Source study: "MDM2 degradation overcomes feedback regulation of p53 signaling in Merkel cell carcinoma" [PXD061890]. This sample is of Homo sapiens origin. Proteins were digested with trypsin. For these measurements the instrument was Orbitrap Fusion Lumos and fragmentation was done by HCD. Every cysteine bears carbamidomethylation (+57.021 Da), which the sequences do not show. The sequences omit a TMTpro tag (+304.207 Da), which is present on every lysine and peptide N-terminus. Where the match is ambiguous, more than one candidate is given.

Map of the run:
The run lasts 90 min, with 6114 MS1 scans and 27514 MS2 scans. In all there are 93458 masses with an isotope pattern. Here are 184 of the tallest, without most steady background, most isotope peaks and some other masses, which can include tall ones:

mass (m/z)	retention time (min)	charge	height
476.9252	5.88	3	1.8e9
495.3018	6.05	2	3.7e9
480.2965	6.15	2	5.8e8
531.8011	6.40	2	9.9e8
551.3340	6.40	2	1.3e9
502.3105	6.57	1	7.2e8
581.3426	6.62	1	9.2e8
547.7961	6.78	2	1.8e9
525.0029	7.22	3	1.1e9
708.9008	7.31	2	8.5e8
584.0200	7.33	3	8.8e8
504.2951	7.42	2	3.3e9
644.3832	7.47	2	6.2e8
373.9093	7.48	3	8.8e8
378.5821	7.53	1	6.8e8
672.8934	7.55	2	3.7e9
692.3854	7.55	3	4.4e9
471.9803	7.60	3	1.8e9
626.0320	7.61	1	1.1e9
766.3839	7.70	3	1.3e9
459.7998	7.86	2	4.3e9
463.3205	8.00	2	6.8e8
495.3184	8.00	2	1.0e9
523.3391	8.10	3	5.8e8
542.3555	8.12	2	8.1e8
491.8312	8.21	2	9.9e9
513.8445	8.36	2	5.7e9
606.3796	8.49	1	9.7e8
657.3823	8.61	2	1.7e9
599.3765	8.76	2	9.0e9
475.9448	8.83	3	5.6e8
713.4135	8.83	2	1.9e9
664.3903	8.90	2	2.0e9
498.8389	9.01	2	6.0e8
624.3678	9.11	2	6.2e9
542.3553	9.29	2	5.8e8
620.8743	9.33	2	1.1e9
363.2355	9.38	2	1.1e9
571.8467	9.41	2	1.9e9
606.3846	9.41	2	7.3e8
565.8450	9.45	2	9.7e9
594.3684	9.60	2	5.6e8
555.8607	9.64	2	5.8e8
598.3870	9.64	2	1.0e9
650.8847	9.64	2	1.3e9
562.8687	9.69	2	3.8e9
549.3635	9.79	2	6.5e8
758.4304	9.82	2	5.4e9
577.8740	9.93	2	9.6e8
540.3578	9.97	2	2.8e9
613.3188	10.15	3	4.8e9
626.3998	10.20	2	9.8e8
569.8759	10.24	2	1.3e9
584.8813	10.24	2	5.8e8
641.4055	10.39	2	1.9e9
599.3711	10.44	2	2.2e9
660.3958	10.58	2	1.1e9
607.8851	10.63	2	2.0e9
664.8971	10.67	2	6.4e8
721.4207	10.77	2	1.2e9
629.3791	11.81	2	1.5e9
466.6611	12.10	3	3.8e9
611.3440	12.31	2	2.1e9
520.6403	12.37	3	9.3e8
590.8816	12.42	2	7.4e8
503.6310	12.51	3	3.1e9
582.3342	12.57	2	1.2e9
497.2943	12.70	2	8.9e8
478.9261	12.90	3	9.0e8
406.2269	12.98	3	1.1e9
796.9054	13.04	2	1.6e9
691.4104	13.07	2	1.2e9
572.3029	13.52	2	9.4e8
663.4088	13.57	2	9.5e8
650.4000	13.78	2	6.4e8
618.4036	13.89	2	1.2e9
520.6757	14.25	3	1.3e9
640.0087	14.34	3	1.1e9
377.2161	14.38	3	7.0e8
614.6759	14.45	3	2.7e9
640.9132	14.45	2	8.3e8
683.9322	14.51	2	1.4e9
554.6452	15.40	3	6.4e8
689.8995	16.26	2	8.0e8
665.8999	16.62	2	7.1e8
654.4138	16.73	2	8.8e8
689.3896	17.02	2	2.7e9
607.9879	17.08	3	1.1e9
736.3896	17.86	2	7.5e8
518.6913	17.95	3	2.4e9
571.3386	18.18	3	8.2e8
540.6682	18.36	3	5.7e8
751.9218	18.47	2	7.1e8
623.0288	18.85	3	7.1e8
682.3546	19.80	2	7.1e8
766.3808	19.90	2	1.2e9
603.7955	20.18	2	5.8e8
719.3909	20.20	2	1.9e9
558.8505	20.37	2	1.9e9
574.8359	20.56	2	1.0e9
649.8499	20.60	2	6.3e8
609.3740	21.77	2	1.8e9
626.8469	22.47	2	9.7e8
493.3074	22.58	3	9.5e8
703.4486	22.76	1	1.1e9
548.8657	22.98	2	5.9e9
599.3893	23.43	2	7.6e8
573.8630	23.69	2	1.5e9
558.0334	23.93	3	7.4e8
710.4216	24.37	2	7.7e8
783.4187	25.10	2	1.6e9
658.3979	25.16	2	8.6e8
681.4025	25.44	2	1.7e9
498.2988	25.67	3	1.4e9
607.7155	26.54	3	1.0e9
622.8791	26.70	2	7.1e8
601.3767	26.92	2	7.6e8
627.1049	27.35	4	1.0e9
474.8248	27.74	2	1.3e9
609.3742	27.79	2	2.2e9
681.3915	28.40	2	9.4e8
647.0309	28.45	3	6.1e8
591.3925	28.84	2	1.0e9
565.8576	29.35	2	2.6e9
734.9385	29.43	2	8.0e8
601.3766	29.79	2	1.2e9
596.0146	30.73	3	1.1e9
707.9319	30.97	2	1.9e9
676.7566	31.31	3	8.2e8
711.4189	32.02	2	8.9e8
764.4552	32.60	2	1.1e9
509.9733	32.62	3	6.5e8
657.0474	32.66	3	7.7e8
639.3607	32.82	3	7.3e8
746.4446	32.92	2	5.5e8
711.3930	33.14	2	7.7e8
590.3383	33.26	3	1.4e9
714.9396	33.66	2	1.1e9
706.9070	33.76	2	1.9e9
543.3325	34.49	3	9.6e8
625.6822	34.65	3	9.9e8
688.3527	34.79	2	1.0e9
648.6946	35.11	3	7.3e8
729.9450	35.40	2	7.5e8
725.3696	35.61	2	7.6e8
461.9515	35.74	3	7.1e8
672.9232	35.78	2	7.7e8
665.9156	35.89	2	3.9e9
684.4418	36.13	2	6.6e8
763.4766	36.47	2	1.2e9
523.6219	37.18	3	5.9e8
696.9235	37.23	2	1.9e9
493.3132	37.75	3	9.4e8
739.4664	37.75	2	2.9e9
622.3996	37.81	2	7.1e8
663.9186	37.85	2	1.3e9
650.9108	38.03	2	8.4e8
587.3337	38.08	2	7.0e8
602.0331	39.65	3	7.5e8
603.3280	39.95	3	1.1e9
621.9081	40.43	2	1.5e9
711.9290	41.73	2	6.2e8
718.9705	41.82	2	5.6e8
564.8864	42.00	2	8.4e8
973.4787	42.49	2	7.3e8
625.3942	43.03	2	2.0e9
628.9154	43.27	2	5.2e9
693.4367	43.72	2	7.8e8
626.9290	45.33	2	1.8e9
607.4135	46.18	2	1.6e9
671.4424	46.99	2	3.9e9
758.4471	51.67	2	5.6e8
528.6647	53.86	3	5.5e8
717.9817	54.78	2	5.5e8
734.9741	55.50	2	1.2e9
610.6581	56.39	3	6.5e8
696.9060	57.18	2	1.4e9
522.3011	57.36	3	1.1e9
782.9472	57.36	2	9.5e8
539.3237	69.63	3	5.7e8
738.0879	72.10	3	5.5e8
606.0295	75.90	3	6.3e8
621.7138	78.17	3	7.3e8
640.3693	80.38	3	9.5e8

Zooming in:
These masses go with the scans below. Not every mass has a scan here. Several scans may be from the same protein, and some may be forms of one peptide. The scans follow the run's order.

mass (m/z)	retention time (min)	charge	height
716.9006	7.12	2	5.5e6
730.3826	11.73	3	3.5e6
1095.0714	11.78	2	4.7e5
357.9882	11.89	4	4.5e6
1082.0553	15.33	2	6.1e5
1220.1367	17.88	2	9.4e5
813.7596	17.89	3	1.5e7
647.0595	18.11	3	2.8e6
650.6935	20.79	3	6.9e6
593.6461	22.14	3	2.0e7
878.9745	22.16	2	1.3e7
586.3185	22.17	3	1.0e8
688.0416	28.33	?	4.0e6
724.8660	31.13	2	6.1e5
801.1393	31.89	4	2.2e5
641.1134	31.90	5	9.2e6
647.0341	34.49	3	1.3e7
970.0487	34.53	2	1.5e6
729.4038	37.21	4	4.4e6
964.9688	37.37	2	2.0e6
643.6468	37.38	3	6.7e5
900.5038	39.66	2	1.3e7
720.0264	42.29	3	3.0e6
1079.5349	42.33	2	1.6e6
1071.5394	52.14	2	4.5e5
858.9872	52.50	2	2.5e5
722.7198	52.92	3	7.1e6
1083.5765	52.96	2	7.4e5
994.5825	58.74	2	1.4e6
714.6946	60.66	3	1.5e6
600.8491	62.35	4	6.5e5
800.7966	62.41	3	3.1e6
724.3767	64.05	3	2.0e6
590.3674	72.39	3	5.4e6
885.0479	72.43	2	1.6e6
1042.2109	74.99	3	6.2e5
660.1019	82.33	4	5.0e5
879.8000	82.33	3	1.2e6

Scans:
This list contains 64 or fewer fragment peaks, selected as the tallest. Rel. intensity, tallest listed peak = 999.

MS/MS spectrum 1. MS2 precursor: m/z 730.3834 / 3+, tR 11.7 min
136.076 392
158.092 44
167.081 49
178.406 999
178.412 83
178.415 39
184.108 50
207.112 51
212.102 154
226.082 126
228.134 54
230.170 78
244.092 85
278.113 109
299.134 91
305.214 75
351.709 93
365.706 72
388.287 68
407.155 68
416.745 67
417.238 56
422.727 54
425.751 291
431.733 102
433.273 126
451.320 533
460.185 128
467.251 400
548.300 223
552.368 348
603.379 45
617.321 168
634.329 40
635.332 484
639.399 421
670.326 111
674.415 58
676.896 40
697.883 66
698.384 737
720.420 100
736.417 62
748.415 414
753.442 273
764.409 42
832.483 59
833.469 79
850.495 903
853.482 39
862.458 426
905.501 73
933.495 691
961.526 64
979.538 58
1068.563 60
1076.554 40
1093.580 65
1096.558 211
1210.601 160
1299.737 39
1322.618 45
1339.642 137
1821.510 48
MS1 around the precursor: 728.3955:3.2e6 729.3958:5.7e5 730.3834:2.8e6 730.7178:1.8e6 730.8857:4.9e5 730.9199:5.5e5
Peptide candidates:
* QDSINAYNEPNSTK (near certain)
Protein: SWI/SNF-related matrix-associated actin-dependent regulator of chromatin subfamily A member 5 (SMARCA5, O60264)
Explained peaks: 451.320 [y1], 552.368 [y2], 639.399 [y3], 753.442 [y4], 850.495 [y5], 425.751 [y5^2], 979.538 [y6], 1093.580 [y7], 433.273 [b1], 548.300 [b2], 635.332 [b3], 748.415 [b4], 862.458 [b5], 933.495 [b6], 1096.558 [b7], 1210.601 [b8], 1339.642 [b9], 736.417 [y4-NH3], 832.483 [y5-H2O], 833.469 [y5-NH3], 416.745 [y5-H2O^2], 417.238 [y5-NH3^2], 961.526 [y6-H2O], 1076.554 [y7-NH3], 617.321 [b3-H2O], 1322.618 [b9-NH3], 720.420 [a4], 905.501 [a6], 1068.563 [a7], 184.108 [internal-PN-CO], 212.102 [internal-PN], 226.082 [internal-NE-H2O], 228.134 [internal-IN], 244.092 [internal-NE], 278.113 [internal-YN], 299.134 [internal-PNS], 407.155 [internal-YNE], 136.076 [imm(Y)], 305.214 [cleaved tag]

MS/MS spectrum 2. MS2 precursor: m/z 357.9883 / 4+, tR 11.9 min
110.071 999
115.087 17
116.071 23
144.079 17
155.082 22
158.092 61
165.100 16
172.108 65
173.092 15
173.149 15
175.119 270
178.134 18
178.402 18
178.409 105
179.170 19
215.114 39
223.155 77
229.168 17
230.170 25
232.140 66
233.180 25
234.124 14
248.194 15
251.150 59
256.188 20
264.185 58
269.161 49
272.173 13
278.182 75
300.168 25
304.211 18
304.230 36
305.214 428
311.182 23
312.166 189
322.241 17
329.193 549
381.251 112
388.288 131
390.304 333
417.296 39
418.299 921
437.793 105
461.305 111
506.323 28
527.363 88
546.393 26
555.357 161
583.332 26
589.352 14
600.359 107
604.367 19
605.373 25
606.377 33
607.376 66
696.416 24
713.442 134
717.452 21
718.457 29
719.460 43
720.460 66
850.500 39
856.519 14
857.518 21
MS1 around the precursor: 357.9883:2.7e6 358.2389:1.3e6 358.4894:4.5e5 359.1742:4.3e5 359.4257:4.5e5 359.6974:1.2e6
Peptide candidates:
* LHLKPGR (near certain)
Protein: Inter-alpha-trypsin inhibitor heavy chain H2 (Fragments) (ITIH2, P56651, Bos taurus), a common contaminant
Explained peaks: 175.119 [y1], 232.140 [y2], 329.193 [y3], 165.100 [y3^2], 381.251 [y4^2], 437.793 [y5^2], 506.323 [y6^2], 418.299 [b1], 555.357 [b2], 278.182 [b2^2], 158.092 [y1-NH3], 215.114 [y2-NH3], 311.182 [y3-H2O], 312.166 [y3-NH3], 390.304 [a1], 527.363 [a2], 155.082 [internal-PG], 223.155 [internal-HL-CO], 251.150 [internal-HL], 546.393 [internal-LK], 110.071 [imm(H)], 305.214 [cleaved tag]

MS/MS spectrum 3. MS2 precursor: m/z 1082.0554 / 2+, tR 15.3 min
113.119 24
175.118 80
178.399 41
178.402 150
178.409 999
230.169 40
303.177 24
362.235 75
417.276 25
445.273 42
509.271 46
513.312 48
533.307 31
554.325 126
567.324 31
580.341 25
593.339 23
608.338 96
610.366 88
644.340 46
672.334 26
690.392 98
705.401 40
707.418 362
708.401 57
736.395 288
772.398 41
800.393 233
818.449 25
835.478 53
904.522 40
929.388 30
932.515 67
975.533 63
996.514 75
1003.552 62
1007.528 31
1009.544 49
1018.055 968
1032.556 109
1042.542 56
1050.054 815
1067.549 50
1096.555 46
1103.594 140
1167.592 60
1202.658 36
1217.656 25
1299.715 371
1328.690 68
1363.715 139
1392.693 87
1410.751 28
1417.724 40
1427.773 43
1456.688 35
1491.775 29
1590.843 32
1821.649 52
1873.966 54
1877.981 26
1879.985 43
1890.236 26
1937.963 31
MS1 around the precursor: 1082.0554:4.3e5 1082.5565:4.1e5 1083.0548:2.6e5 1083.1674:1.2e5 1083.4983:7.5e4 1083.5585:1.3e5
Peptide candidates:
* GM[Oxidation]YQPVAGGM[Oxidation]QPPPLQR (near certain)
Protein: Transcriptional regulator ATRX (ATRX, P46100)
Explained peaks: 175.118 [y1], 303.177 [y2], 513.312 [y4], 610.366 [y5], 707.418 [y6], 835.478 [y7], 1096.555 [y10], 1167.592 [y11], 1363.715 [y13], 1491.775 [y14], 362.235 [b1], 509.271 [b2], 672.334 [b3], 800.393 [b4], 996.514 [b6], 1067.549 [b7], 1456.688 [b11], 593.339 [y5-NH3], 690.392 [y6-NH3], 818.449 [y7-NH3], 975.533 [y9-CH4SO], 1032.556 [y10-CH4SO], 1103.594 [y11-CH4SO], 1202.658 [y12-CH4SO], 1299.715 [y13-CH4SO], 1427.773 [y14-CH4SO], 1590.843 [y15-CH4SO], 445.273 [b2-CH4SO], 608.338 [b3-CH4SO], 736.395 [b4-CH4SO], 932.515 [b6-CH4SO], 1003.552 [b7-CH4SO], 1392.693 [b11-CH4SO], 644.340 [a3], 772.398 [a4], 1050.054 [precursor-CH4SO^2], 533.307 [internal-PPPLQ]

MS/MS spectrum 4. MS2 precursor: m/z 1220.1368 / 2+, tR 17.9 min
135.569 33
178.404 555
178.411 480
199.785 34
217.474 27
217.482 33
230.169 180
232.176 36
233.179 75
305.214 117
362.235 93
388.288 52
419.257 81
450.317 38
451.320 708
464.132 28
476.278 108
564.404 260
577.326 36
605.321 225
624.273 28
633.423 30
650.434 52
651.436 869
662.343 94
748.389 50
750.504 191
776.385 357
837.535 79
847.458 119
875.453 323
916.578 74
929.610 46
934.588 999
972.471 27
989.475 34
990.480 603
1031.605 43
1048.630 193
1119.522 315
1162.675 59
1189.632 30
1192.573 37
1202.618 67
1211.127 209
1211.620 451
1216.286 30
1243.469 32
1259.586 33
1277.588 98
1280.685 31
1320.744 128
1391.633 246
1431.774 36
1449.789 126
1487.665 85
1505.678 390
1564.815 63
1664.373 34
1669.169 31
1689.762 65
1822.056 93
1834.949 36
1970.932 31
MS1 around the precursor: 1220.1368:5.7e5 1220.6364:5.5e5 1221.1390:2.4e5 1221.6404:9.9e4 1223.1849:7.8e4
Peptide candidates:
* GGGEGNVDETGNNPSVSLK (near certain)
Protein: Transcriptional regulator ATRX (ATRX, P46100)
Explained peaks: 451.320 [y1], 564.404 [y2], 651.436 [y3], 750.504 [y4], 837.535 [y5], 934.588 [y6], 1048.630 [y7], 1162.675 [y8], 1320.744 [y10], 1449.789 [y11], 1564.815 [y12], 1834.949 [y15], 362.235 [b1], 419.257 [b2], 476.278 [b3], 605.321 [b4], 662.343 [b5], 776.385 [b6], 875.453 [b7], 990.480 [b8], 1119.522 [b9], 1277.588 [b11], 1391.633 [b12], 1505.678 [b13], 1689.762 [b15], 633.423 [y3-H2O], 916.578 [y6-H2O], 1031.605 [y7-NH3], 1431.774 [y11-H2O], 972.471 [b8-H2O], 1259.586 [b11-H2O], 1487.665 [b13-H2O], 1970.932 [b18-H2O], 577.326 [a4], 748.389 [a6], 847.458 [a7], 1211.127 [precursor-H2O^2], 1211.620 [precursor-NH3^2], 305.214 [cleaved tag]

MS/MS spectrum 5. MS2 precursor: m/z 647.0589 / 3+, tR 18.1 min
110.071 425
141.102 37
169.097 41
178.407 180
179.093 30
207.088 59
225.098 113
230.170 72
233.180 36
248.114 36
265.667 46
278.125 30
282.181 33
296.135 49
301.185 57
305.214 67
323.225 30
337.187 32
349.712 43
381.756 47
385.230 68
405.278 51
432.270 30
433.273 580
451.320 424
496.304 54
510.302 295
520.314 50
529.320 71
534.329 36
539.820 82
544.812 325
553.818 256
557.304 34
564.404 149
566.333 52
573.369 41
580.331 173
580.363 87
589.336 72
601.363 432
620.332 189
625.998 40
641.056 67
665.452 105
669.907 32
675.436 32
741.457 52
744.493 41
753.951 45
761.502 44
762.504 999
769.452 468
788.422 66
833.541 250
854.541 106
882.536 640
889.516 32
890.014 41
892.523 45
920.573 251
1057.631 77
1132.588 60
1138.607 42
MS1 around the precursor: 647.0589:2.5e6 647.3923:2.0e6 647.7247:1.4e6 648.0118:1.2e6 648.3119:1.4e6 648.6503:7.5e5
Peptide candidates:
* QPAPAIHSAPTIK (near certain)
Protein: HEAT repeat-containing protein 5B (HEATR5B, Q9P2D3)
Explained peaks: 451.320 [y1], 564.404 [y2], 665.452 [y3], 762.504 [y4], 381.756 [y4^2], 833.541 [y5], 920.573 [y6], 1057.631 [y7], 529.320 [y7^2], 669.907 [y10^2], 753.951 [y12^2], 433.273 [b1], 601.363 [b3], 769.452 [b5], 882.536 [b6], 510.302 [b7^2], 553.818 [b8^2], 589.336 [b9^2], 744.493 [y4-H2O], 520.314 [y7-H2O^2], 544.812 [b8-H2O^2], 580.331 [b9-H2O^2], 405.278 [a1], 573.369 [a3], 741.457 [a5], 854.541 [a6], 641.056 [precursor-H2O^3], 141.102 [internal-PA-CO], 169.097 [internal-PA], 207.088 [internal-HS-H2O], 225.098 [internal-HS], 278.125 [internal-HSA-H2O], 282.181 [internal-PAI], 296.135 [internal-HSA], 337.187 [internal-PAPA], 110.071 [imm(H)], 305.214 [cleaved tag]

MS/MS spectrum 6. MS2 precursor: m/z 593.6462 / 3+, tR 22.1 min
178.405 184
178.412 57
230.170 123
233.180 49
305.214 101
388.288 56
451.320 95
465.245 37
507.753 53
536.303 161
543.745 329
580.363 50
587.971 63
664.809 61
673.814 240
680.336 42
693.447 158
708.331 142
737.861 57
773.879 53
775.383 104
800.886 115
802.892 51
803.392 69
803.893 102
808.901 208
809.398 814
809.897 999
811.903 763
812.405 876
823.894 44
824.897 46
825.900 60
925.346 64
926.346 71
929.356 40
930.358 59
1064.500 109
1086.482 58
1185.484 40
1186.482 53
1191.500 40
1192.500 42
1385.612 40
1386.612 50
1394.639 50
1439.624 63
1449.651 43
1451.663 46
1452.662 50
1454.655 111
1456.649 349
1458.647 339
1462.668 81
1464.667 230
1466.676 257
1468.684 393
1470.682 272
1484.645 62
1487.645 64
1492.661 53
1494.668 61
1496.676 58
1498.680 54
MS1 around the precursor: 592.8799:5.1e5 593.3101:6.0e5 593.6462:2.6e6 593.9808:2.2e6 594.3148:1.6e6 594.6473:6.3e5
Peptide candidates:
* CNELQDIEK, carrying a sodium ion in place of a proton (+21.982 Da) at an undetermined site (toss-up)
Protein: SWI/SNF-related matrix-associated actin-dependent regulator of chromatin subfamily A member 5 (SMARCA5, O60264) (or a close relative), if the peptide is right
Explained peaks: 451.320 [y1], 580.363 [y2], 693.447 [y3], 536.303 [y6^2], 465.245 [b1], 708.331 [b3], 1086.482 [b6], 680.336 [a3], 587.971 [precursor-NH3^3], 305.214 [cleaved tag]

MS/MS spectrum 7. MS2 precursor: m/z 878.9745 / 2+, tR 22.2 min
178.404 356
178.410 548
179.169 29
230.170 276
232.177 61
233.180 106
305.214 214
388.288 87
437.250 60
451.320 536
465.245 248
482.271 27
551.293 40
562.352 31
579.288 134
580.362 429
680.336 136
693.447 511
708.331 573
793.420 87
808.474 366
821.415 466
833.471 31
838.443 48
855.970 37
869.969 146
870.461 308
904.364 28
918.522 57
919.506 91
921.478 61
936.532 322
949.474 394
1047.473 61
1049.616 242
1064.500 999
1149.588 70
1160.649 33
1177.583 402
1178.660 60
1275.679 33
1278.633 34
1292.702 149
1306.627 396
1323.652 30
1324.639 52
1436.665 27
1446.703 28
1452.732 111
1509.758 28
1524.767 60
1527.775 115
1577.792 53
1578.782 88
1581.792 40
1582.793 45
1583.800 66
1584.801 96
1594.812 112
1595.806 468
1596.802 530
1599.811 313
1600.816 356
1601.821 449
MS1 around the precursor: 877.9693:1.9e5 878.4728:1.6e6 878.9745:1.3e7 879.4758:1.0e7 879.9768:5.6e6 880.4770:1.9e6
Peptide candidates:
* CNELQDIEK (near certain)
Protein: SWI/SNF-related matrix-associated actin-dependent regulator of chromatin subfamily A member 5 (SMARCA5, O60264) (or a close relative)
Explained peaks: 451.320 [y1], 580.362 [y2], 693.447 [y3], 808.474 [y4], 936.532 [y5], 1049.616 [y6], 1178.660 [y7], 1292.702 [y8], 465.245 [b1], 579.288 [b2], 708.331 [b3], 821.415 [b4], 949.474 [b5], 1064.500 [b6], 1177.583 [b7], 1306.627 [b8], 562.352 [y2-H2O], 918.522 [y5-H2O], 919.506 [y5-NH3], 1160.649 [y7-H2O], 1275.679 [y8-NH3], 1047.473 [b6-NH3], 437.250 [a1], 551.293 [a2], 680.336 [a3], 793.420 [a4], 921.478 [a5], 1149.588 [a7], 1278.633 [a8], 869.969 [precursor-H2O^2], 870.461 [precursor-NH3^2], 305.214 [cleaved tag]

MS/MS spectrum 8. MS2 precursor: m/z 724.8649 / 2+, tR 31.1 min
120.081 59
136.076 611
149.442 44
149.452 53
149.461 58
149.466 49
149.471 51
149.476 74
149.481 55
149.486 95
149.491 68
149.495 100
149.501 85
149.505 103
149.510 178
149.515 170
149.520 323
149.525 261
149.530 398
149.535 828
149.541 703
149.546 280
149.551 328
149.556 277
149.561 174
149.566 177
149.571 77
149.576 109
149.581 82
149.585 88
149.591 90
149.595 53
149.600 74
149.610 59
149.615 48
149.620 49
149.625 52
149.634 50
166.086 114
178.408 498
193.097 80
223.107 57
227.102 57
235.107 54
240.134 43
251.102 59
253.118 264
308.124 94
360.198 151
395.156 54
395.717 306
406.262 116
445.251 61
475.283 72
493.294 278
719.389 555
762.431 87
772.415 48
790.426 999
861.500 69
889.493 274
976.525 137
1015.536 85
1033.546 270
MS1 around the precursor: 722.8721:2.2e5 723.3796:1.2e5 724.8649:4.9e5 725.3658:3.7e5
Peptide candidates:
* TSPEAVSGYSF (near certain)
Protein: HEAT repeat-containing protein 5B (HEATR5B, Q9P2D3)
Explained peaks: 166.086 [y1], 253.118 [y2], 406.262 [b1], 493.294 [b2], 719.389 [b4], 790.426 [b5], 889.493 [b6], 976.525 [b7], 1033.546 [b8], 235.107 [y2-H2O], 475.283 [b2-H2O], 772.415 [b5-H2O], 1015.536 [b8-H2O], 762.431 [a5], 861.500 [a6], 308.124 [internal-SGY], 395.156 [internal-SGYS], 120.081 [imm(F)], 136.076 [imm(Y)]

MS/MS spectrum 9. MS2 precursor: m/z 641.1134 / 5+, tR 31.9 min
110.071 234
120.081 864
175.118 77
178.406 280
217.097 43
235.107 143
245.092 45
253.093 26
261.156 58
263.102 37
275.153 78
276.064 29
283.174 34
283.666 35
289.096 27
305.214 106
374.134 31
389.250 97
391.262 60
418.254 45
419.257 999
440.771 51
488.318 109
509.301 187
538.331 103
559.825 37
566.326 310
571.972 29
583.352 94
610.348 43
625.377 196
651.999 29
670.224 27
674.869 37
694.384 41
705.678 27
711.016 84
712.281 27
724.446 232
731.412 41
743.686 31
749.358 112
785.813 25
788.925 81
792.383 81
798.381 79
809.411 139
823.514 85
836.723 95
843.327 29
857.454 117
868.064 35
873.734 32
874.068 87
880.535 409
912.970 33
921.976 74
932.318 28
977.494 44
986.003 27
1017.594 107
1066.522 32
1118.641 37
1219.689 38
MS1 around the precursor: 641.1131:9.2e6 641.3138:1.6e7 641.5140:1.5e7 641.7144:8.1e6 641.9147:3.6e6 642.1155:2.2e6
Peptide candidates:
* NFQDFDCQEHDIETTHGVVHVTIR (near certain)
Protein: Protein NDRG3 (NDRG3, Q9UGV2)
Explained peaks: 175.118 [y1], 389.250 [y3], 488.318 [y4], 625.377 [y5], 724.446 [y6], 823.514 [y7], 880.535 [y8], 440.771 [y8^2], 1017.594 [y9], 509.301 [y9^2], 1118.641 [y10], 559.825 [y10^2], 1219.689 [y11], 610.348 [y11^2], 674.869 [y12^2], 731.412 [y13^2], 788.925 [y14^2], 857.454 [y15^2], 571.972 [y15^3], 921.976 [y16^2], 986.003 [y17^2], 711.016 [y18^3], 749.358 [y19^3], 798.381 [y20^3], 836.723 [y21^3], 419.257 [b1], 566.326 [b2], 694.384 [b3], 809.411 [b4], 912.970 [y16-H2O^2], 977.494 [y17-NH3^2], 792.383 [b4-NH3], 391.262 [a1], 538.331 [a2], 235.107 [internal-DF-CO], 253.093 [internal-HD], 263.102 [internal-DF], 276.064 [internal-DC], 289.096 [internal-CQ], 110.071 [imm(H)], 120.081 [imm(F)], 305.214 [cleaved tag]

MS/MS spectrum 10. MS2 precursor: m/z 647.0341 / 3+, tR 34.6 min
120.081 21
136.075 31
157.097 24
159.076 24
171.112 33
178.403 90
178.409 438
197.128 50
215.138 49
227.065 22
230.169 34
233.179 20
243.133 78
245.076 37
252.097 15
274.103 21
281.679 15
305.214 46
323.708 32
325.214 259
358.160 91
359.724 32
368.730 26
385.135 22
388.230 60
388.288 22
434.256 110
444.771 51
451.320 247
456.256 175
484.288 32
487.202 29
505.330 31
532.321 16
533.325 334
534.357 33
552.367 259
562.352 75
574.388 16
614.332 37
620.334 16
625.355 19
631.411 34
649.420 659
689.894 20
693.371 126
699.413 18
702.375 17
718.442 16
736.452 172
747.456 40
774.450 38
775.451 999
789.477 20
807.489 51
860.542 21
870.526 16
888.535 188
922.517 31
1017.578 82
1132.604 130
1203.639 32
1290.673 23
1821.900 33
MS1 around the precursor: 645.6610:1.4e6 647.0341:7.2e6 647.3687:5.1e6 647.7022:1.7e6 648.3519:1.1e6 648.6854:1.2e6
Peptide candidates:
* EVIEIEDASPTK (near certain)
Protein: Transcriptional regulator ATRX (ATRX, P46100)
Explained peaks: 451.320 [y1], 552.367 [y2], 649.420 [y3], 325.214 [y3^2], 736.452 [y4], 368.730 [y4^2], 807.489 [y5], 922.517 [y6], 434.256 [b1], 533.325 [b2], 775.451 [b4], 888.535 [b5], 1017.578 [b6], 1132.604 [b7], 1203.639 [b8], 1290.673 [b9], 534.357 [y2-H2O], 631.411 [y3-H2O], 718.442 [y4-H2O], 359.724 [y4-H2O^2], 789.477 [y5-H2O], 870.526 [b5-H2O], 505.330 [a2], 747.456 [a4], 860.542 [a5], 159.076 [internal-AS], 215.138 [internal-IE-CO], 227.065 [internal-ED-H2O], 243.133 [internal-IE], 245.076 [internal-ED], 274.103 [internal-DAS], 358.160 [internal-IED], 487.202 [internal-EIED], 305.214 [cleaved tag]

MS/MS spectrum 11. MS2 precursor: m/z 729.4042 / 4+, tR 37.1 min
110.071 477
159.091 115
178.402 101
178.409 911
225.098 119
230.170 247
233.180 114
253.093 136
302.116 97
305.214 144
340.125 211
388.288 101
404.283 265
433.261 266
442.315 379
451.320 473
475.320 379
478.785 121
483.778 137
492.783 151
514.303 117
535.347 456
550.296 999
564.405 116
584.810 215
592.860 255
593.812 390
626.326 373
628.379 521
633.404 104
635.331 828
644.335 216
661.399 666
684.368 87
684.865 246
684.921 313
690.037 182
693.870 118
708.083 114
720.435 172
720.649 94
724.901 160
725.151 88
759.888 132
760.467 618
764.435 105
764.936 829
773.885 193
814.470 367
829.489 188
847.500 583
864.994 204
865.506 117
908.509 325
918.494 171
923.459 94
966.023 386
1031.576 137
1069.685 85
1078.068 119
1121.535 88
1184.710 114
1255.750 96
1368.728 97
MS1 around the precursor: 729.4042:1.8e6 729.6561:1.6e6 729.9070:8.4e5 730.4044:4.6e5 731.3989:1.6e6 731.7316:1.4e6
Peptide candidates:
* VAWVSHDSTVCLADADKK (near certain)
Protein: Actin-related protein 2/3 complex subunit 1B (ARPC1B, O15143)
Explained peaks: 451.320 [y1], 442.315 [y2^2], 1069.685 [y4], 535.347 [y4^2], 1184.710 [y5], 592.860 [y5^2], 1255.750 [y6], 628.379 [y6^2], 684.921 [y7^2], 764.936 [y8^2], 814.470 [y9^2], 864.994 [y10^2], 908.509 [y11^2], 966.023 [y12^2], 690.037 [y13^3], 1078.068 [y14^2], 404.283 [b1], 475.320 [b2], 661.399 [b3], 760.467 [b4], 847.500 [b5], 492.783 [b6^2], 550.296 [b7^2], 593.812 [b8^2], 644.335 [b9^2], 693.870 [b10^2], 773.885 [b11^2], 923.459 [b14^2], 829.489 [b5-H2O], 483.778 [b6-H2O^2], 584.810 [b8-H2O^2], 635.331 [b9-H2O^2], 1368.728 [b10-H2O], 684.865 [b10-H2O^2], 633.404 [a3], 724.901 [precursor-H2O^4], 725.151 [precursor-NH3^4], 225.098 [internal-SH], 253.093 [internal-HD], 340.125 [internal-SHD], 110.071 [imm(H)], 159.091 [imm(W)], 305.214 [cleaved tag]

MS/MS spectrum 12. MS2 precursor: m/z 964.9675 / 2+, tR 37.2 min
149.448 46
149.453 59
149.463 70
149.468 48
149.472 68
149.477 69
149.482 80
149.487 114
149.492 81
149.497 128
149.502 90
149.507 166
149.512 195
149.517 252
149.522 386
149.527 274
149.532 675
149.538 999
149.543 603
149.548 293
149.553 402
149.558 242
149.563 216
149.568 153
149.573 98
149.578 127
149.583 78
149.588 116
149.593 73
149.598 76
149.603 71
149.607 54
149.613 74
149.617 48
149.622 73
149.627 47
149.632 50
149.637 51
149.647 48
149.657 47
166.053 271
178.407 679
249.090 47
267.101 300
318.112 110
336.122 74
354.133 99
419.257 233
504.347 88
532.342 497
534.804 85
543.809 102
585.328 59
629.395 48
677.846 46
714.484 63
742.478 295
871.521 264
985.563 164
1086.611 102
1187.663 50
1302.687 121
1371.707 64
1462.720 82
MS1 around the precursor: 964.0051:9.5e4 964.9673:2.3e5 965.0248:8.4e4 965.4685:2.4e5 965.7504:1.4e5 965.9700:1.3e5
Peptide candidates:
* NLPIENTTDCLSTM[Oxidation] (near certain)
Protein: CYFIP-related Rac1 interactor B (CYRIB, Q9NUQ9)
Explained peaks: 166.053 [y1], 267.101 [y2], 354.133 [y3], 419.257 [b1], 532.342 [b2], 629.395 [b3], 742.478 [b4], 871.521 [b5], 985.563 [b6], 1086.611 [b7], 1187.663 [b8], 1302.687 [b9], 1462.720 [b10], 249.090 [y2-H2O], 336.122 [y3-H2O], 504.347 [a2], 714.484 [a4]

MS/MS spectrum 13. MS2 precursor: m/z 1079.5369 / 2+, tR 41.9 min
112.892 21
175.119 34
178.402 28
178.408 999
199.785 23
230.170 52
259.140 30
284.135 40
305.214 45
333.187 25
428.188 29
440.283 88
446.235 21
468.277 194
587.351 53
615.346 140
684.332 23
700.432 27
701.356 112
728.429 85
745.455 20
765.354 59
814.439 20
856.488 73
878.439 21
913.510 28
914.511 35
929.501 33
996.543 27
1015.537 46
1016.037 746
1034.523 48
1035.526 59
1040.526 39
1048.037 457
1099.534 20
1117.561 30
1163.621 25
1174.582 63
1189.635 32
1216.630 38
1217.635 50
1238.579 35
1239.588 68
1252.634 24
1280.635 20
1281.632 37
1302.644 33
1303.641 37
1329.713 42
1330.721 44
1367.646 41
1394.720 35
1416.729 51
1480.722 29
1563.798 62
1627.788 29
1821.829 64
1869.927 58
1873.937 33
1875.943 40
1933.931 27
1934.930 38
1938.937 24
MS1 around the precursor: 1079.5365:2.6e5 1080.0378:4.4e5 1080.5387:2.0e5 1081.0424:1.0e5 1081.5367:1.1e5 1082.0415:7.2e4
Peptide candidates:
* YFLQGM[Oxidation]GYIPSASM[Oxidation]TR (near certain)
Protein: Protein NDRG3 (NDRG3, Q9UGV2)
Explained peaks: 175.119 [y1], 765.354 [y7], 878.439 [y8], 468.277 [b1], 615.346 [b2], 728.429 [b3], 856.488 [b4], 913.510 [b5], 1117.561 [b7], 1280.635 [b8], 259.140 [y2-NH3], 446.235 [y4-CH4SO], 701.356 [y7-CH4SO], 814.439 [y8-CH4SO], 1034.523 [y10-CH4SO], 1238.579 [y12-CH4SO], 996.543 [b6-CH4SO], 1216.630 [b8-CH4SO], 1329.713 [b9-CH4SO], 440.283 [a1], 587.351 [a2], 700.432 [a3], 1252.634 [a8], 305.214 [cleaved tag], 1035.526 [y10-CH4SO isotope], 1217.635 [b8-CH4SO isotope], 1330.721 [b9-CH4SO isotope]

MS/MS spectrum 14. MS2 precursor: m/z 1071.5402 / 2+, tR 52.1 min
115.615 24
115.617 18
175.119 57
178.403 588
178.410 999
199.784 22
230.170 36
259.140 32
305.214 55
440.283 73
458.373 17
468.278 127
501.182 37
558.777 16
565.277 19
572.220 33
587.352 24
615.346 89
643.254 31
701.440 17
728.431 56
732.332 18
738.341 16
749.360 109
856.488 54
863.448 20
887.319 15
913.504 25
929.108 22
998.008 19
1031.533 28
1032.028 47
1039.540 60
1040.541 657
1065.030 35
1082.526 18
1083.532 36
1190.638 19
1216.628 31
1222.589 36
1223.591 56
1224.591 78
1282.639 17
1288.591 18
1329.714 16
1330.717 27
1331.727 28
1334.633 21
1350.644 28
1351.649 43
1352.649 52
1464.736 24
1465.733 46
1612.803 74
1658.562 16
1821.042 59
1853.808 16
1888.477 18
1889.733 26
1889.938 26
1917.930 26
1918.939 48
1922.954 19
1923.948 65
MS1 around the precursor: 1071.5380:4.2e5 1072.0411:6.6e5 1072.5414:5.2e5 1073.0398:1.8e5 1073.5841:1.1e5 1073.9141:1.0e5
Against scan 13, this peptide measures about 15.99 Da lighter. Shared peaks include scan 13's b1, b2, b3, b4, b5 and y1. Shifted by that mass: scan 13's y7 to 749.360.
Peptide candidates:
* YFLQGM[Oxidation]GYIPSASMTR (near certain)
Protein: Protein NDRG3 (NDRG3, Q9UGV2)
Explained peaks: 175.119 [y1], 565.277 [y5], 749.360 [y7], 1082.526 [y10], 468.278 [b1], 615.346 [b2], 728.431 [b3], 856.488 [b4], 913.504 [b5], 259.140 [y2-NH3], 732.332 [y7-NH3], 1222.589 [y12-CH4SO], 1350.644 [y13-CH4SO], 1216.628 [b8-CH4SO], 1329.714 [b9-CH4SO], 440.283 [a1], 587.352 [a2], 1039.540 [precursor-CH4SO^2], 305.214 [cleaved tag], 1351.649 [y13-CH4SO isotope], 1352.649 [y13-CH4SO 2nd isotope]

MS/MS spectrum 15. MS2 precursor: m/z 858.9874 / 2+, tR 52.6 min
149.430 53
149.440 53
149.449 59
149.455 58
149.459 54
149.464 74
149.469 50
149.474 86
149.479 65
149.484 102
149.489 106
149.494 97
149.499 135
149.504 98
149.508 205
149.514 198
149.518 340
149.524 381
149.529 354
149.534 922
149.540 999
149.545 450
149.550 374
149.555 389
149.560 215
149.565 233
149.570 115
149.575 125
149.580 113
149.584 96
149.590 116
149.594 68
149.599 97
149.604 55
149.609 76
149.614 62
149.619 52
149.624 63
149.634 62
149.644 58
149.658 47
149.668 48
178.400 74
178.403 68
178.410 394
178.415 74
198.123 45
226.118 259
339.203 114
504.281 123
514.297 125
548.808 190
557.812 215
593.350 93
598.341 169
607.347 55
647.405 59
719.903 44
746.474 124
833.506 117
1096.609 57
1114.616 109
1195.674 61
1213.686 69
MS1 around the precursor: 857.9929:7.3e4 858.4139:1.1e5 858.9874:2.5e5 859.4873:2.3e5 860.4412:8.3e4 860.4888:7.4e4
Peptide candidates:
* QTLVSHGSVPQLF (near certain)
Protein: DNA polymerase eta (POLH, Q9Y253)
Explained peaks: 504.281 [y4], 647.405 [b3], 746.474 [b4], 833.506 [b5], 514.297 [b7^2], 1114.616 [b8], 557.812 [b8^2], 1213.686 [b9], 607.347 [b9^2], 719.903 [b11^2], 1096.609 [b8-H2O], 548.808 [b8-H2O^2], 1195.674 [b9-H2O], 598.341 [b9-H2O^2]

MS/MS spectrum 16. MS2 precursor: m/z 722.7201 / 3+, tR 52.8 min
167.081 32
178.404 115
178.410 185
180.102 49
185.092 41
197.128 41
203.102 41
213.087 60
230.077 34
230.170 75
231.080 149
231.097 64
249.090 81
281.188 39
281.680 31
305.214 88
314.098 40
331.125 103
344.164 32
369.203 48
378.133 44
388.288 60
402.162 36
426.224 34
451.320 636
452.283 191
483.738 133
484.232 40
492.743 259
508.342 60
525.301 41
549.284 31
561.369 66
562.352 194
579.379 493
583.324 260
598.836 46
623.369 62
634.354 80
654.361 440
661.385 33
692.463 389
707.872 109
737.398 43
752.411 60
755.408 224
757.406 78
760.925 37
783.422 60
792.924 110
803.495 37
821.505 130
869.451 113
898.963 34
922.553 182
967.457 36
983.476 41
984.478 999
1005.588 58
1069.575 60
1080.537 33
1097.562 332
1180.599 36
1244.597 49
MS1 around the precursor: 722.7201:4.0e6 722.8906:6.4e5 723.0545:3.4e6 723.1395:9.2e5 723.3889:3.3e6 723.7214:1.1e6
Peptide candidates:
* FMATNDLM[Oxidation]TELQK (near certain)
Protein: Cullin-associated NEDD8-dissociated protein 1 (CAND1, Q86VP6)
Explained peaks: 451.320 [y1], 579.379 [y2], 692.463 [y3], 821.505 [y4], 922.553 [y5], 452.283 [b1], 583.324 [b2], 654.361 [b3], 755.408 [b4], 869.451 [b5], 984.478 [b6], 1097.562 [b7], 1244.597 [b8], 561.369 [y2-H2O], 562.352 [y2-NH3], 281.680 [y2-NH3^2], 803.495 [y4-H2O], 1005.588 [y6-CH4SO], 737.398 [b4-H2O], 967.457 [b6-NH3], 1080.537 [b7-NH3], 1180.599 [b8-CH4SO], 1069.575 [a7], 203.102 [internal-TE-CO], 213.087 [internal-TE-H2O], 230.077 [internal-ND], 231.080 [internal-M[Oxidation]T-H2O], 231.097 [internal-TE], 249.090 [internal-M[Oxidation]T], 331.125 [internal-TND], 378.133 [internal-M[Oxidation]TE], 402.162 [internal-ATND], 305.214 [cleaved tag]

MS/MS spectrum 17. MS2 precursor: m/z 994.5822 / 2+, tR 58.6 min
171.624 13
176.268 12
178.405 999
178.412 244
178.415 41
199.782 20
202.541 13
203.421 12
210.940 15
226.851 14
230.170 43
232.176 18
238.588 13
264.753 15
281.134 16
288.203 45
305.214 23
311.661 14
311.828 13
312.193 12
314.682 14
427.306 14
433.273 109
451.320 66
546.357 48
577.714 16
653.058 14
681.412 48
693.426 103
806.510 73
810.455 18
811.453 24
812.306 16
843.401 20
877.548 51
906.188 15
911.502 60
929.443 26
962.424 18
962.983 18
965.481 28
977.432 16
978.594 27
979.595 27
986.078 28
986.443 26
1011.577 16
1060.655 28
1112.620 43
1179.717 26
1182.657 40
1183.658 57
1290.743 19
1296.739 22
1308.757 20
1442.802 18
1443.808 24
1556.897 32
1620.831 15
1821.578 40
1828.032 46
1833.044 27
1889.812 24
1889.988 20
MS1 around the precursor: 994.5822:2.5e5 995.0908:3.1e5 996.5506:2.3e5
Peptide candidates:
* QLFIATVTETEK (near certain)
Protein: Zinc-regulated GTPase metalloprotein activator 1E (ZNG1E, Q5RIA9) (or a close relative)
Explained peaks: 451.320 [y1], 681.412 [y3], 810.455 [y4], 911.502 [y5], 1182.657 [y8], 1442.802 [y10], 433.273 [b1], 546.357 [b2], 693.426 [b3], 806.510 [b4], 877.548 [b5], 978.594 [b6], 986.078 [precursor-NH3^2], 305.214 [cleaved tag], 979.595 [b6 isotope], 1183.658 [y8 isotope], 1443.808 [y10 isotope]

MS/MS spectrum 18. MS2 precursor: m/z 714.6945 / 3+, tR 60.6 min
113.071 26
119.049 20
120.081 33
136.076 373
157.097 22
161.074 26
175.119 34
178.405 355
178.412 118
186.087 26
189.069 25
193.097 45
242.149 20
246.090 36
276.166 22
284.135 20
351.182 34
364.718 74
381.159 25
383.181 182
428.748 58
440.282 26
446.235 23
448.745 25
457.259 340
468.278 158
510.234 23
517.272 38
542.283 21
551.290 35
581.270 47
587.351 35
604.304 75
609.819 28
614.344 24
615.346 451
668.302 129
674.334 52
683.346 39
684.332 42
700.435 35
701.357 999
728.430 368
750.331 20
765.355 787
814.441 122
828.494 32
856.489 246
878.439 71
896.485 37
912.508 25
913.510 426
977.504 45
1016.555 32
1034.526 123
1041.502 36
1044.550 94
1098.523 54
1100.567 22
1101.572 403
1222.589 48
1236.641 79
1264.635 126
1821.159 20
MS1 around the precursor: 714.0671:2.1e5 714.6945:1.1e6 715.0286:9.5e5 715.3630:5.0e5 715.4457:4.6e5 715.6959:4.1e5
The same neutral mass as scan 14, in a different charge state, but 9 min later. A modification may sit on another residue here, which would move the fragments between the two sites. Shared peaks include that scan's b1, b2, b3, b4, b5 and y1.
Peptide candidates:
* YFLQGMGYIPSASM[Oxidation]TR (near certain)
Protein: Protein NDRG3 (NDRG3, Q9UGV2)
Explained peaks: 175.119 [y1], 276.166 [y2], 510.234 [y4], 581.270 [y5], 668.302 [y6], 765.355 [y7], 383.181 [y7^2], 878.439 [y8], 1041.502 [y9], 1098.523 [y10], 468.278 [b1], 615.346 [b2], 728.430 [b3], 856.489 [b4], 913.510 [b5], 1044.550 [b6], 1101.572 [b7], 1264.635 [b8], 446.235 [y4-CH4SO], 517.272 [y5-CH4SO], 604.304 [y6-CH4SO], 701.357 [y7-CH4SO], 351.182 [y7-CH4SO^2], 814.441 [y8-CH4SO], 977.504 [y9-CH4SO], 1034.526 [y10-CH4SO], 1222.589 [y12-CH4SO], 896.485 [b5-NH3], 440.282 [a1], 587.351 [a2], 700.435 [a3], 828.494 [a4], 1016.555 [a6], 1236.641 [a8], 161.074 [internal-GM-CO], 186.087 [internal-QG], 189.069 [internal-GM], 242.149 [internal-LQ], 246.090 [internal-GMG], 120.081 [imm(F)], 136.076 [imm(Y)]

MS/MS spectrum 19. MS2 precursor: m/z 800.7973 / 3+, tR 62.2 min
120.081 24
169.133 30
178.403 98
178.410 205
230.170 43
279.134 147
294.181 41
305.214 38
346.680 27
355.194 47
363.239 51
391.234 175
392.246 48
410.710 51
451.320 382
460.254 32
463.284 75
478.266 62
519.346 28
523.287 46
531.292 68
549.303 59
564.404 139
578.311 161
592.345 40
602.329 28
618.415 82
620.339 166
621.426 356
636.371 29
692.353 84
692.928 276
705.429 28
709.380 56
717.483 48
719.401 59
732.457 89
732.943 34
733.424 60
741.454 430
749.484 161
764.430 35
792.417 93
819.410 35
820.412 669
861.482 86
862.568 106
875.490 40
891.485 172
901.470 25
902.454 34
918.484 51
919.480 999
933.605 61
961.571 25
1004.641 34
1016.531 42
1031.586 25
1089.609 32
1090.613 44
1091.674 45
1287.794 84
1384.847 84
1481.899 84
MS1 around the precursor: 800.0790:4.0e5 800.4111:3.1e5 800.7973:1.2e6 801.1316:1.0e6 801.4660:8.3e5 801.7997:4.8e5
Peptide candidates:
* SADNQVPPPVSAALQGIK (near certain)
Protein: HEAT repeat-containing protein 5B (HEATR5B, Q9P2D3)
Explained peaks: 451.320 [y1], 564.404 [y2], 621.426 [y3], 749.484 [y4], 862.568 [y5], 933.605 [y6], 1004.641 [y7], 1091.674 [y8], 1287.794 [y10], 1384.847 [y11], 692.928 [y11^2], 1481.899 [y12], 741.454 [y12^2], 392.246 [b1], 463.284 [b2], 578.311 [b3], 692.353 [b4], 820.412 [b5], 919.480 [b6], 1016.531 [b7], 732.457 [y4-NH3], 732.943 [y12-NH3^2], 901.470 [b6-H2O], 902.454 [b6-NH3], 792.417 [a5], 891.485 [a6], 294.181 [internal-VPP], 391.234 [internal-VPPP], 478.266 [internal-PPPVS], 523.287 [internal-PPVSAA], 549.303 [internal-PPPVSA], 305.214 [cleaved tag]

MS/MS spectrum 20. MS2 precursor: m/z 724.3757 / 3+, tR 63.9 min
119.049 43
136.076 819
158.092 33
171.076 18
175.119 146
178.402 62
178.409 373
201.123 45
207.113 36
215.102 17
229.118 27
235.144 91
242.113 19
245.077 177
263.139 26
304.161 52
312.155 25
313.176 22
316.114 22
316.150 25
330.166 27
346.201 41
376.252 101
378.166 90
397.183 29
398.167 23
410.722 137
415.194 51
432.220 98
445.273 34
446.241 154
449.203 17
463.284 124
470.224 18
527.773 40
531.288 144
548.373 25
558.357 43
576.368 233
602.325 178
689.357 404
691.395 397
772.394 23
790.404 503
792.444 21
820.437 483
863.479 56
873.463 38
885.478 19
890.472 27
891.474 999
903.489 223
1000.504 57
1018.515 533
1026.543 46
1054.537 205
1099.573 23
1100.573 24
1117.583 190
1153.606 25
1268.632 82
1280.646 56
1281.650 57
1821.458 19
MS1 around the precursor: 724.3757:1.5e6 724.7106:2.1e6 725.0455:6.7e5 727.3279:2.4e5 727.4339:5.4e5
Peptide candidates:
* ASIDEAYVDLTSAVQER (near certain)
Protein: DNA polymerase eta (POLH, Q9Y253)
Explained peaks: 175.119 [y1], 304.161 [y2], 432.220 [y3], 531.288 [y4], 602.325 [y5], 689.357 [y6], 790.404 [y7], 903.489 [y8], 1018.515 [y9], 1117.583 [y10], 1280.646 [y11], 376.252 [b1], 463.284 [b2], 576.368 [b3], 691.395 [b4], 820.437 [b5], 891.474 [b6], 1054.537 [b7], 1153.606 [b8], 1268.632 [b9], 158.092 [y1-NH3], 415.194 [y3-NH3], 772.394 [y7-H2O], 885.478 [y8-H2O], 1000.504 [y9-H2O], 1099.573 [y10-H2O], 445.273 [b2-H2O], 558.357 [b3-H2O], 873.463 [b6-H2O], 548.373 [a3], 792.444 [a5], 863.479 [a6], 1026.543 [a7], 201.123 [internal-SI], 215.102 [internal-VD], 229.118 [internal-ID], 235.144 [internal-YV-CO], 245.077 [internal-DE], 263.139 [internal-YV], 312.155 [internal-DLT-H2O], 316.114 [internal-DEA], 316.150 [internal-SID], 330.166 [internal-DLT], 378.166 [internal-YVD], 449.203 [internal-AYVD], 136.076 [imm(Y)], 1100.573 [y10-H2O isotope], 1281.650 [y11 isotope]

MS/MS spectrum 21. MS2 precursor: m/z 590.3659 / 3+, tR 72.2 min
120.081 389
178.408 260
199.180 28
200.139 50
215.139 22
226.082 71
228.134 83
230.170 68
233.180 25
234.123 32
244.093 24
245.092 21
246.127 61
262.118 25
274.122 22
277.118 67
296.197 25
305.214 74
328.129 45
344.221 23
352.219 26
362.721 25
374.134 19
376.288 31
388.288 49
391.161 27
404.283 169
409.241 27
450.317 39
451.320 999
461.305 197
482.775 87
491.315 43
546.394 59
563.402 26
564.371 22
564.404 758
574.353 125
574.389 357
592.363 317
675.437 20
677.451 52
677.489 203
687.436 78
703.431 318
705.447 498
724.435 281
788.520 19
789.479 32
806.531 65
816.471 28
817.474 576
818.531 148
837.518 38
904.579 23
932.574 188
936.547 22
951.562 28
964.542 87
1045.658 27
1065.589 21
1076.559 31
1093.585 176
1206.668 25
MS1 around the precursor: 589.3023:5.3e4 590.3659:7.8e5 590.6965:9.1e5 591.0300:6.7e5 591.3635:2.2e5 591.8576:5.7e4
Peptide candidates:
* VSTIINICLK (near certain)
Protein: Cullin-associated NEDD8-dissociated protein 1 (CAND1, Q86VP6)
Explained peaks: 451.320 [y1], 564.404 [y2], 724.435 [y3], 362.721 [y3^2], 837.518 [y4], 951.562 [y5], 404.283 [b1], 491.315 [b2], 592.363 [b3], 705.447 [b4], 818.531 [b5], 932.574 [b6], 1045.658 [b7], 546.394 [y2-H2O], 574.353 [b3-H2O], 687.436 [b4-H2O], 376.288 [a1], 564.371 [a3], 677.451 [a4], 904.579 [a6], 200.139 [internal-IN-CO], 215.139 [internal-TI], 228.134 [internal-IN], 246.127 [internal-IC-CO], 274.122 [internal-IC], 305.214 [cleaved tag]

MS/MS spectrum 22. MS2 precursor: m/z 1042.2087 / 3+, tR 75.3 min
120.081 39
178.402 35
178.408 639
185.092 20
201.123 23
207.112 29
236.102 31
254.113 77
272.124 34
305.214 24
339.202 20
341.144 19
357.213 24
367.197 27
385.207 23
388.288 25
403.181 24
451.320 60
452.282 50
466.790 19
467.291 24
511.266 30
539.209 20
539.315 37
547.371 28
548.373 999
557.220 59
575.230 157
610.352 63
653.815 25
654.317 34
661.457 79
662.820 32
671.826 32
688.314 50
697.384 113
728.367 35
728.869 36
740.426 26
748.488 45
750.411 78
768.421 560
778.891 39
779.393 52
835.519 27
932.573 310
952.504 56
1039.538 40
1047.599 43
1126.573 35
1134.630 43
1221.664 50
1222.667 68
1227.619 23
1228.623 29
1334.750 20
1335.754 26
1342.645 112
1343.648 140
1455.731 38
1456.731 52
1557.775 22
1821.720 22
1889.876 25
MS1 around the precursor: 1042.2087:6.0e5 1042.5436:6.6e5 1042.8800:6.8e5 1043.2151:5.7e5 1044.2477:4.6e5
Peptide candidates:
* FSASAPSSSTDITSFLSSDPSSLPK (near certain)
Protein: DNA polymerase eta (POLH, Q9Y253)
Explained peaks: 451.320 [y1], 548.373 [y2], 661.457 [y3], 748.488 [y4], 835.519 [y5], 932.573 [y6], 466.790 [y6^2], 1047.599 [y7], 1134.630 [y8], 1221.664 [y9], 1334.750 [y10], 452.282 [b1], 539.315 [b2], 610.352 [b3], 697.384 [b4], 768.421 [b5], 952.504 [b7], 1039.538 [b8], 1126.573 [b9], 1227.619 [b10], 1342.645 [b11], 1455.731 [b12], 750.411 [b5-H2O], 740.426 [a5], 185.092 [internal-PS], 201.123 [internal-LS], 254.113 [internal-PSS-H2O], 272.124 [internal-PSS], 385.207 [internal-PSSL], 403.181 [internal-LSSD], 575.230 [internal-PSSSTD], 120.081 [imm(F)], 305.214 [cleaved tag], 1222.667 [y9 isotope], 1228.623 [b10 isotope], 1335.754 [y10 isotope], 1343.648 [b11 isotope], 1456.731 [b12 isotope]

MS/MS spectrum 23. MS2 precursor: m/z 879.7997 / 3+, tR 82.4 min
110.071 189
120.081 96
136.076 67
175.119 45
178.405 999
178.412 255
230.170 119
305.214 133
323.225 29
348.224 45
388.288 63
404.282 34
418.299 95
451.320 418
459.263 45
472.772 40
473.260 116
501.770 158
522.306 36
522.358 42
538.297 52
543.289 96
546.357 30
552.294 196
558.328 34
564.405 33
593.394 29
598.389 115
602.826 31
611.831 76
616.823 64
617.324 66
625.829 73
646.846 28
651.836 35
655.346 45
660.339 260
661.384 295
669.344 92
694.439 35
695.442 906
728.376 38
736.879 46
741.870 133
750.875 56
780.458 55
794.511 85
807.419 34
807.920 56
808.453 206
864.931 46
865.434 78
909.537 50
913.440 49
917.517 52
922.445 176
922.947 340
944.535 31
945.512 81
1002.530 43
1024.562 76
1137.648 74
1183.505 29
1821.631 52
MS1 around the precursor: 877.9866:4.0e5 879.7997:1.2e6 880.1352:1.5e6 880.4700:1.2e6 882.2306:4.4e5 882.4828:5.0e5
Peptide candidates:
* LGADFHGTFSYLDDVPFK (near certain)
Protein: Ubiquitin-associated protein 1 (UBAP1, Q9NZ09)
Explained peaks: 451.320 [y1], 598.389 [y2], 695.442 [y3], 348.224 [y3^2], 794.511 [y4], 909.537 [y5], 1024.562 [y6], 1137.648 [y7], 418.299 [b1], 546.357 [b3], 661.384 [b4], 808.453 [b5], 945.512 [b6], 473.260 [b6^2], 1002.530 [b7], 501.770 [b7^2], 552.294 [b8^2], 625.829 [b9^2], 669.344 [b10^2], 750.875 [b11^2], 807.419 [b12^2], 864.931 [b13^2], 922.445 [b14^2], 543.289 [b8-H2O^2], 616.823 [b9-H2O^2], 660.339 [b10-H2O^2], 741.870 [b11-H2O^2], 913.440 [b14-H2O^2], 780.458 [a5], 917.517 [a6], 110.071 [imm(H)], 120.081 [imm(F)], 136.076 [imm(Y)], 305.214 [cleaved tag], 617.324 [b9-H2O^2 isotope], 807.920 [b12^2 isotope], 865.434 [b13^2 isotope], 922.947 [b14^2 isotope]

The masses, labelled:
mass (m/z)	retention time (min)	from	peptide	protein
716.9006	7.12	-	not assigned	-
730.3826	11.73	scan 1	QDSINAYNEPNSTK	SMARCA5
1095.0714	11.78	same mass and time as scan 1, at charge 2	QDSINAYNEPNSTK	SMARCA5
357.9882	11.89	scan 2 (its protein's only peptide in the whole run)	LHLKPGR	ITIH2 of Bos taurus, a contaminant (rests on one peptide)
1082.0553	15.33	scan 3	GM[Oxidation]YQPVAGGM[Oxidation]QPPPLQR	ATRX
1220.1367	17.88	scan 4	GGGEGNVDETGNNPSVSLK	ATRX
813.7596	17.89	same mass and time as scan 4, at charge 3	GGGEGNVDETGNNPSVSLK	ATRX
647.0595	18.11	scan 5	QPAPAIHSAPTIK	HEATR5B
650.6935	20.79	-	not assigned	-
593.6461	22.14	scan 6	CNELQDIEK + a sodium ion in place of a proton (+21.982 Da) (site open) (only a guess)	SMARCA5 (or a close relative), if the peptide is right
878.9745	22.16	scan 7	CNELQDIEK	SMARCA5 (or a close relative)
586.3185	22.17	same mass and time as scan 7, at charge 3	CNELQDIEK	SMARCA5 (or a close relative)
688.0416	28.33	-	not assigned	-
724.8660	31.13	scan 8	TSPEAVSGYSF	HEATR5B
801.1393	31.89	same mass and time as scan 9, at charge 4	NFQDFDCQEHDIETTHGVVHVTIR	NDRG3
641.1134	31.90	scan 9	NFQDFDCQEHDIETTHGVVHVTIR	NDRG3
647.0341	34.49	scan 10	EVIEIEDASPTK	ATRX
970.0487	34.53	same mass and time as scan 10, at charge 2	EVIEIEDASPTK	ATRX
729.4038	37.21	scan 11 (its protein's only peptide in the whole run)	VAWVSHDSTVCLADADKK	ARPC1B (rests on one peptide)
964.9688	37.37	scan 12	NLPIENTTDCLSTM[Oxidation]	CYRIB
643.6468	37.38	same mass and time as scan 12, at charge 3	NLPIENTTDCLSTM[Oxidation]	CYRIB
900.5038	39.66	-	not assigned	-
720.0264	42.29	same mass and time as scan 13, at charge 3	YFLQGM[Oxidation]GYIPSASM[Oxidation]TR	NDRG3
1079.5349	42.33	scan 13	YFLQGM[Oxidation]GYIPSASM[Oxidation]TR	NDRG3
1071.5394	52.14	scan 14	YFLQGM[Oxidation]GYIPSASMTR	NDRG3
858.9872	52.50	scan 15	QTLVSHGSVPQLF	POLH
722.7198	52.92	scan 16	FMATNDLM[Oxidation]TELQK	CAND1
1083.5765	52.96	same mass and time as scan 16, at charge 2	FMATNDLM[Oxidation]TELQK	CAND1
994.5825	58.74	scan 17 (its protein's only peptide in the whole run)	QLFIATVTETEK	ZNG1E (or a close relative) (rests on one peptide)
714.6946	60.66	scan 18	YFLQGMGYIPSASM[Oxidation]TR	NDRG3
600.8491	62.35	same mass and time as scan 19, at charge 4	SADNQVPPPVSAALQGIK	HEATR5B
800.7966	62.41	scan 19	SADNQVPPPVSAALQGIK	HEATR5B
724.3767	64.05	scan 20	ASIDEAYVDLTSAVQER	POLH
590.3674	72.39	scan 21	VSTIINICLK	CAND1
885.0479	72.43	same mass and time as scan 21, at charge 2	VSTIINICLK	CAND1
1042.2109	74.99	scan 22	FSASAPSSSTDITSFLSSDPSSLPK	POLH
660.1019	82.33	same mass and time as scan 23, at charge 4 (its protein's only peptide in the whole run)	LGADFHGTFSYLDDVPFK	UBAP1 (rests on one peptide)
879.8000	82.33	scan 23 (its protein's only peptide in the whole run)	LGADFHGTFSYLDDVPFK	UBAP1 (rests on one peptide)

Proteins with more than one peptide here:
- Scans 1 and 7: 2 peptides of SWI/SNF-related matrix-associated actin-dependent regulator of chromatin subfamily A member 5 (SMARCA5, O60264). These scans cover residues 539-552 and 891-899 of its 1052 residues. 1 of the peptides could also come from a close relative. Scan 6 may belong here too.
- Scans 3, 4 and 10: 3 peptides of Transcriptional regulator ATRX (ATRX, P46100). These scans cover residues 1519-1530, 1964-1982 and 2458-2474 of its 2492 residues.
- Scans 5, 8 and 19: 3 peptides of HEAT repeat-containing protein 5B (HEATR5B, Q9P2D3). These scans cover residues 496-506, 1796-1813 and 2053-2065 of its 2071 residues.
- Scans 9, 13, 14 and 18: 2 peptides of Protein NDRG3 (NDRG3, Q9UGV2). These scans cover residues 24-47 and 308-323 of its 375 residues.
- Scans 15, 20 and 22: 3 peptides of DNA polymerase eta (POLH, Q9Y253). These scans cover residues 112-128, 235-247 and 429-453 of its 713 residues.
- Scans 16 and 21: 2 peptides of Cullin-associated NEDD8-dissociated protein 1 (CAND1, Q86VP6). These scans cover residues 24-36 and 294-303 of its 1230 residues.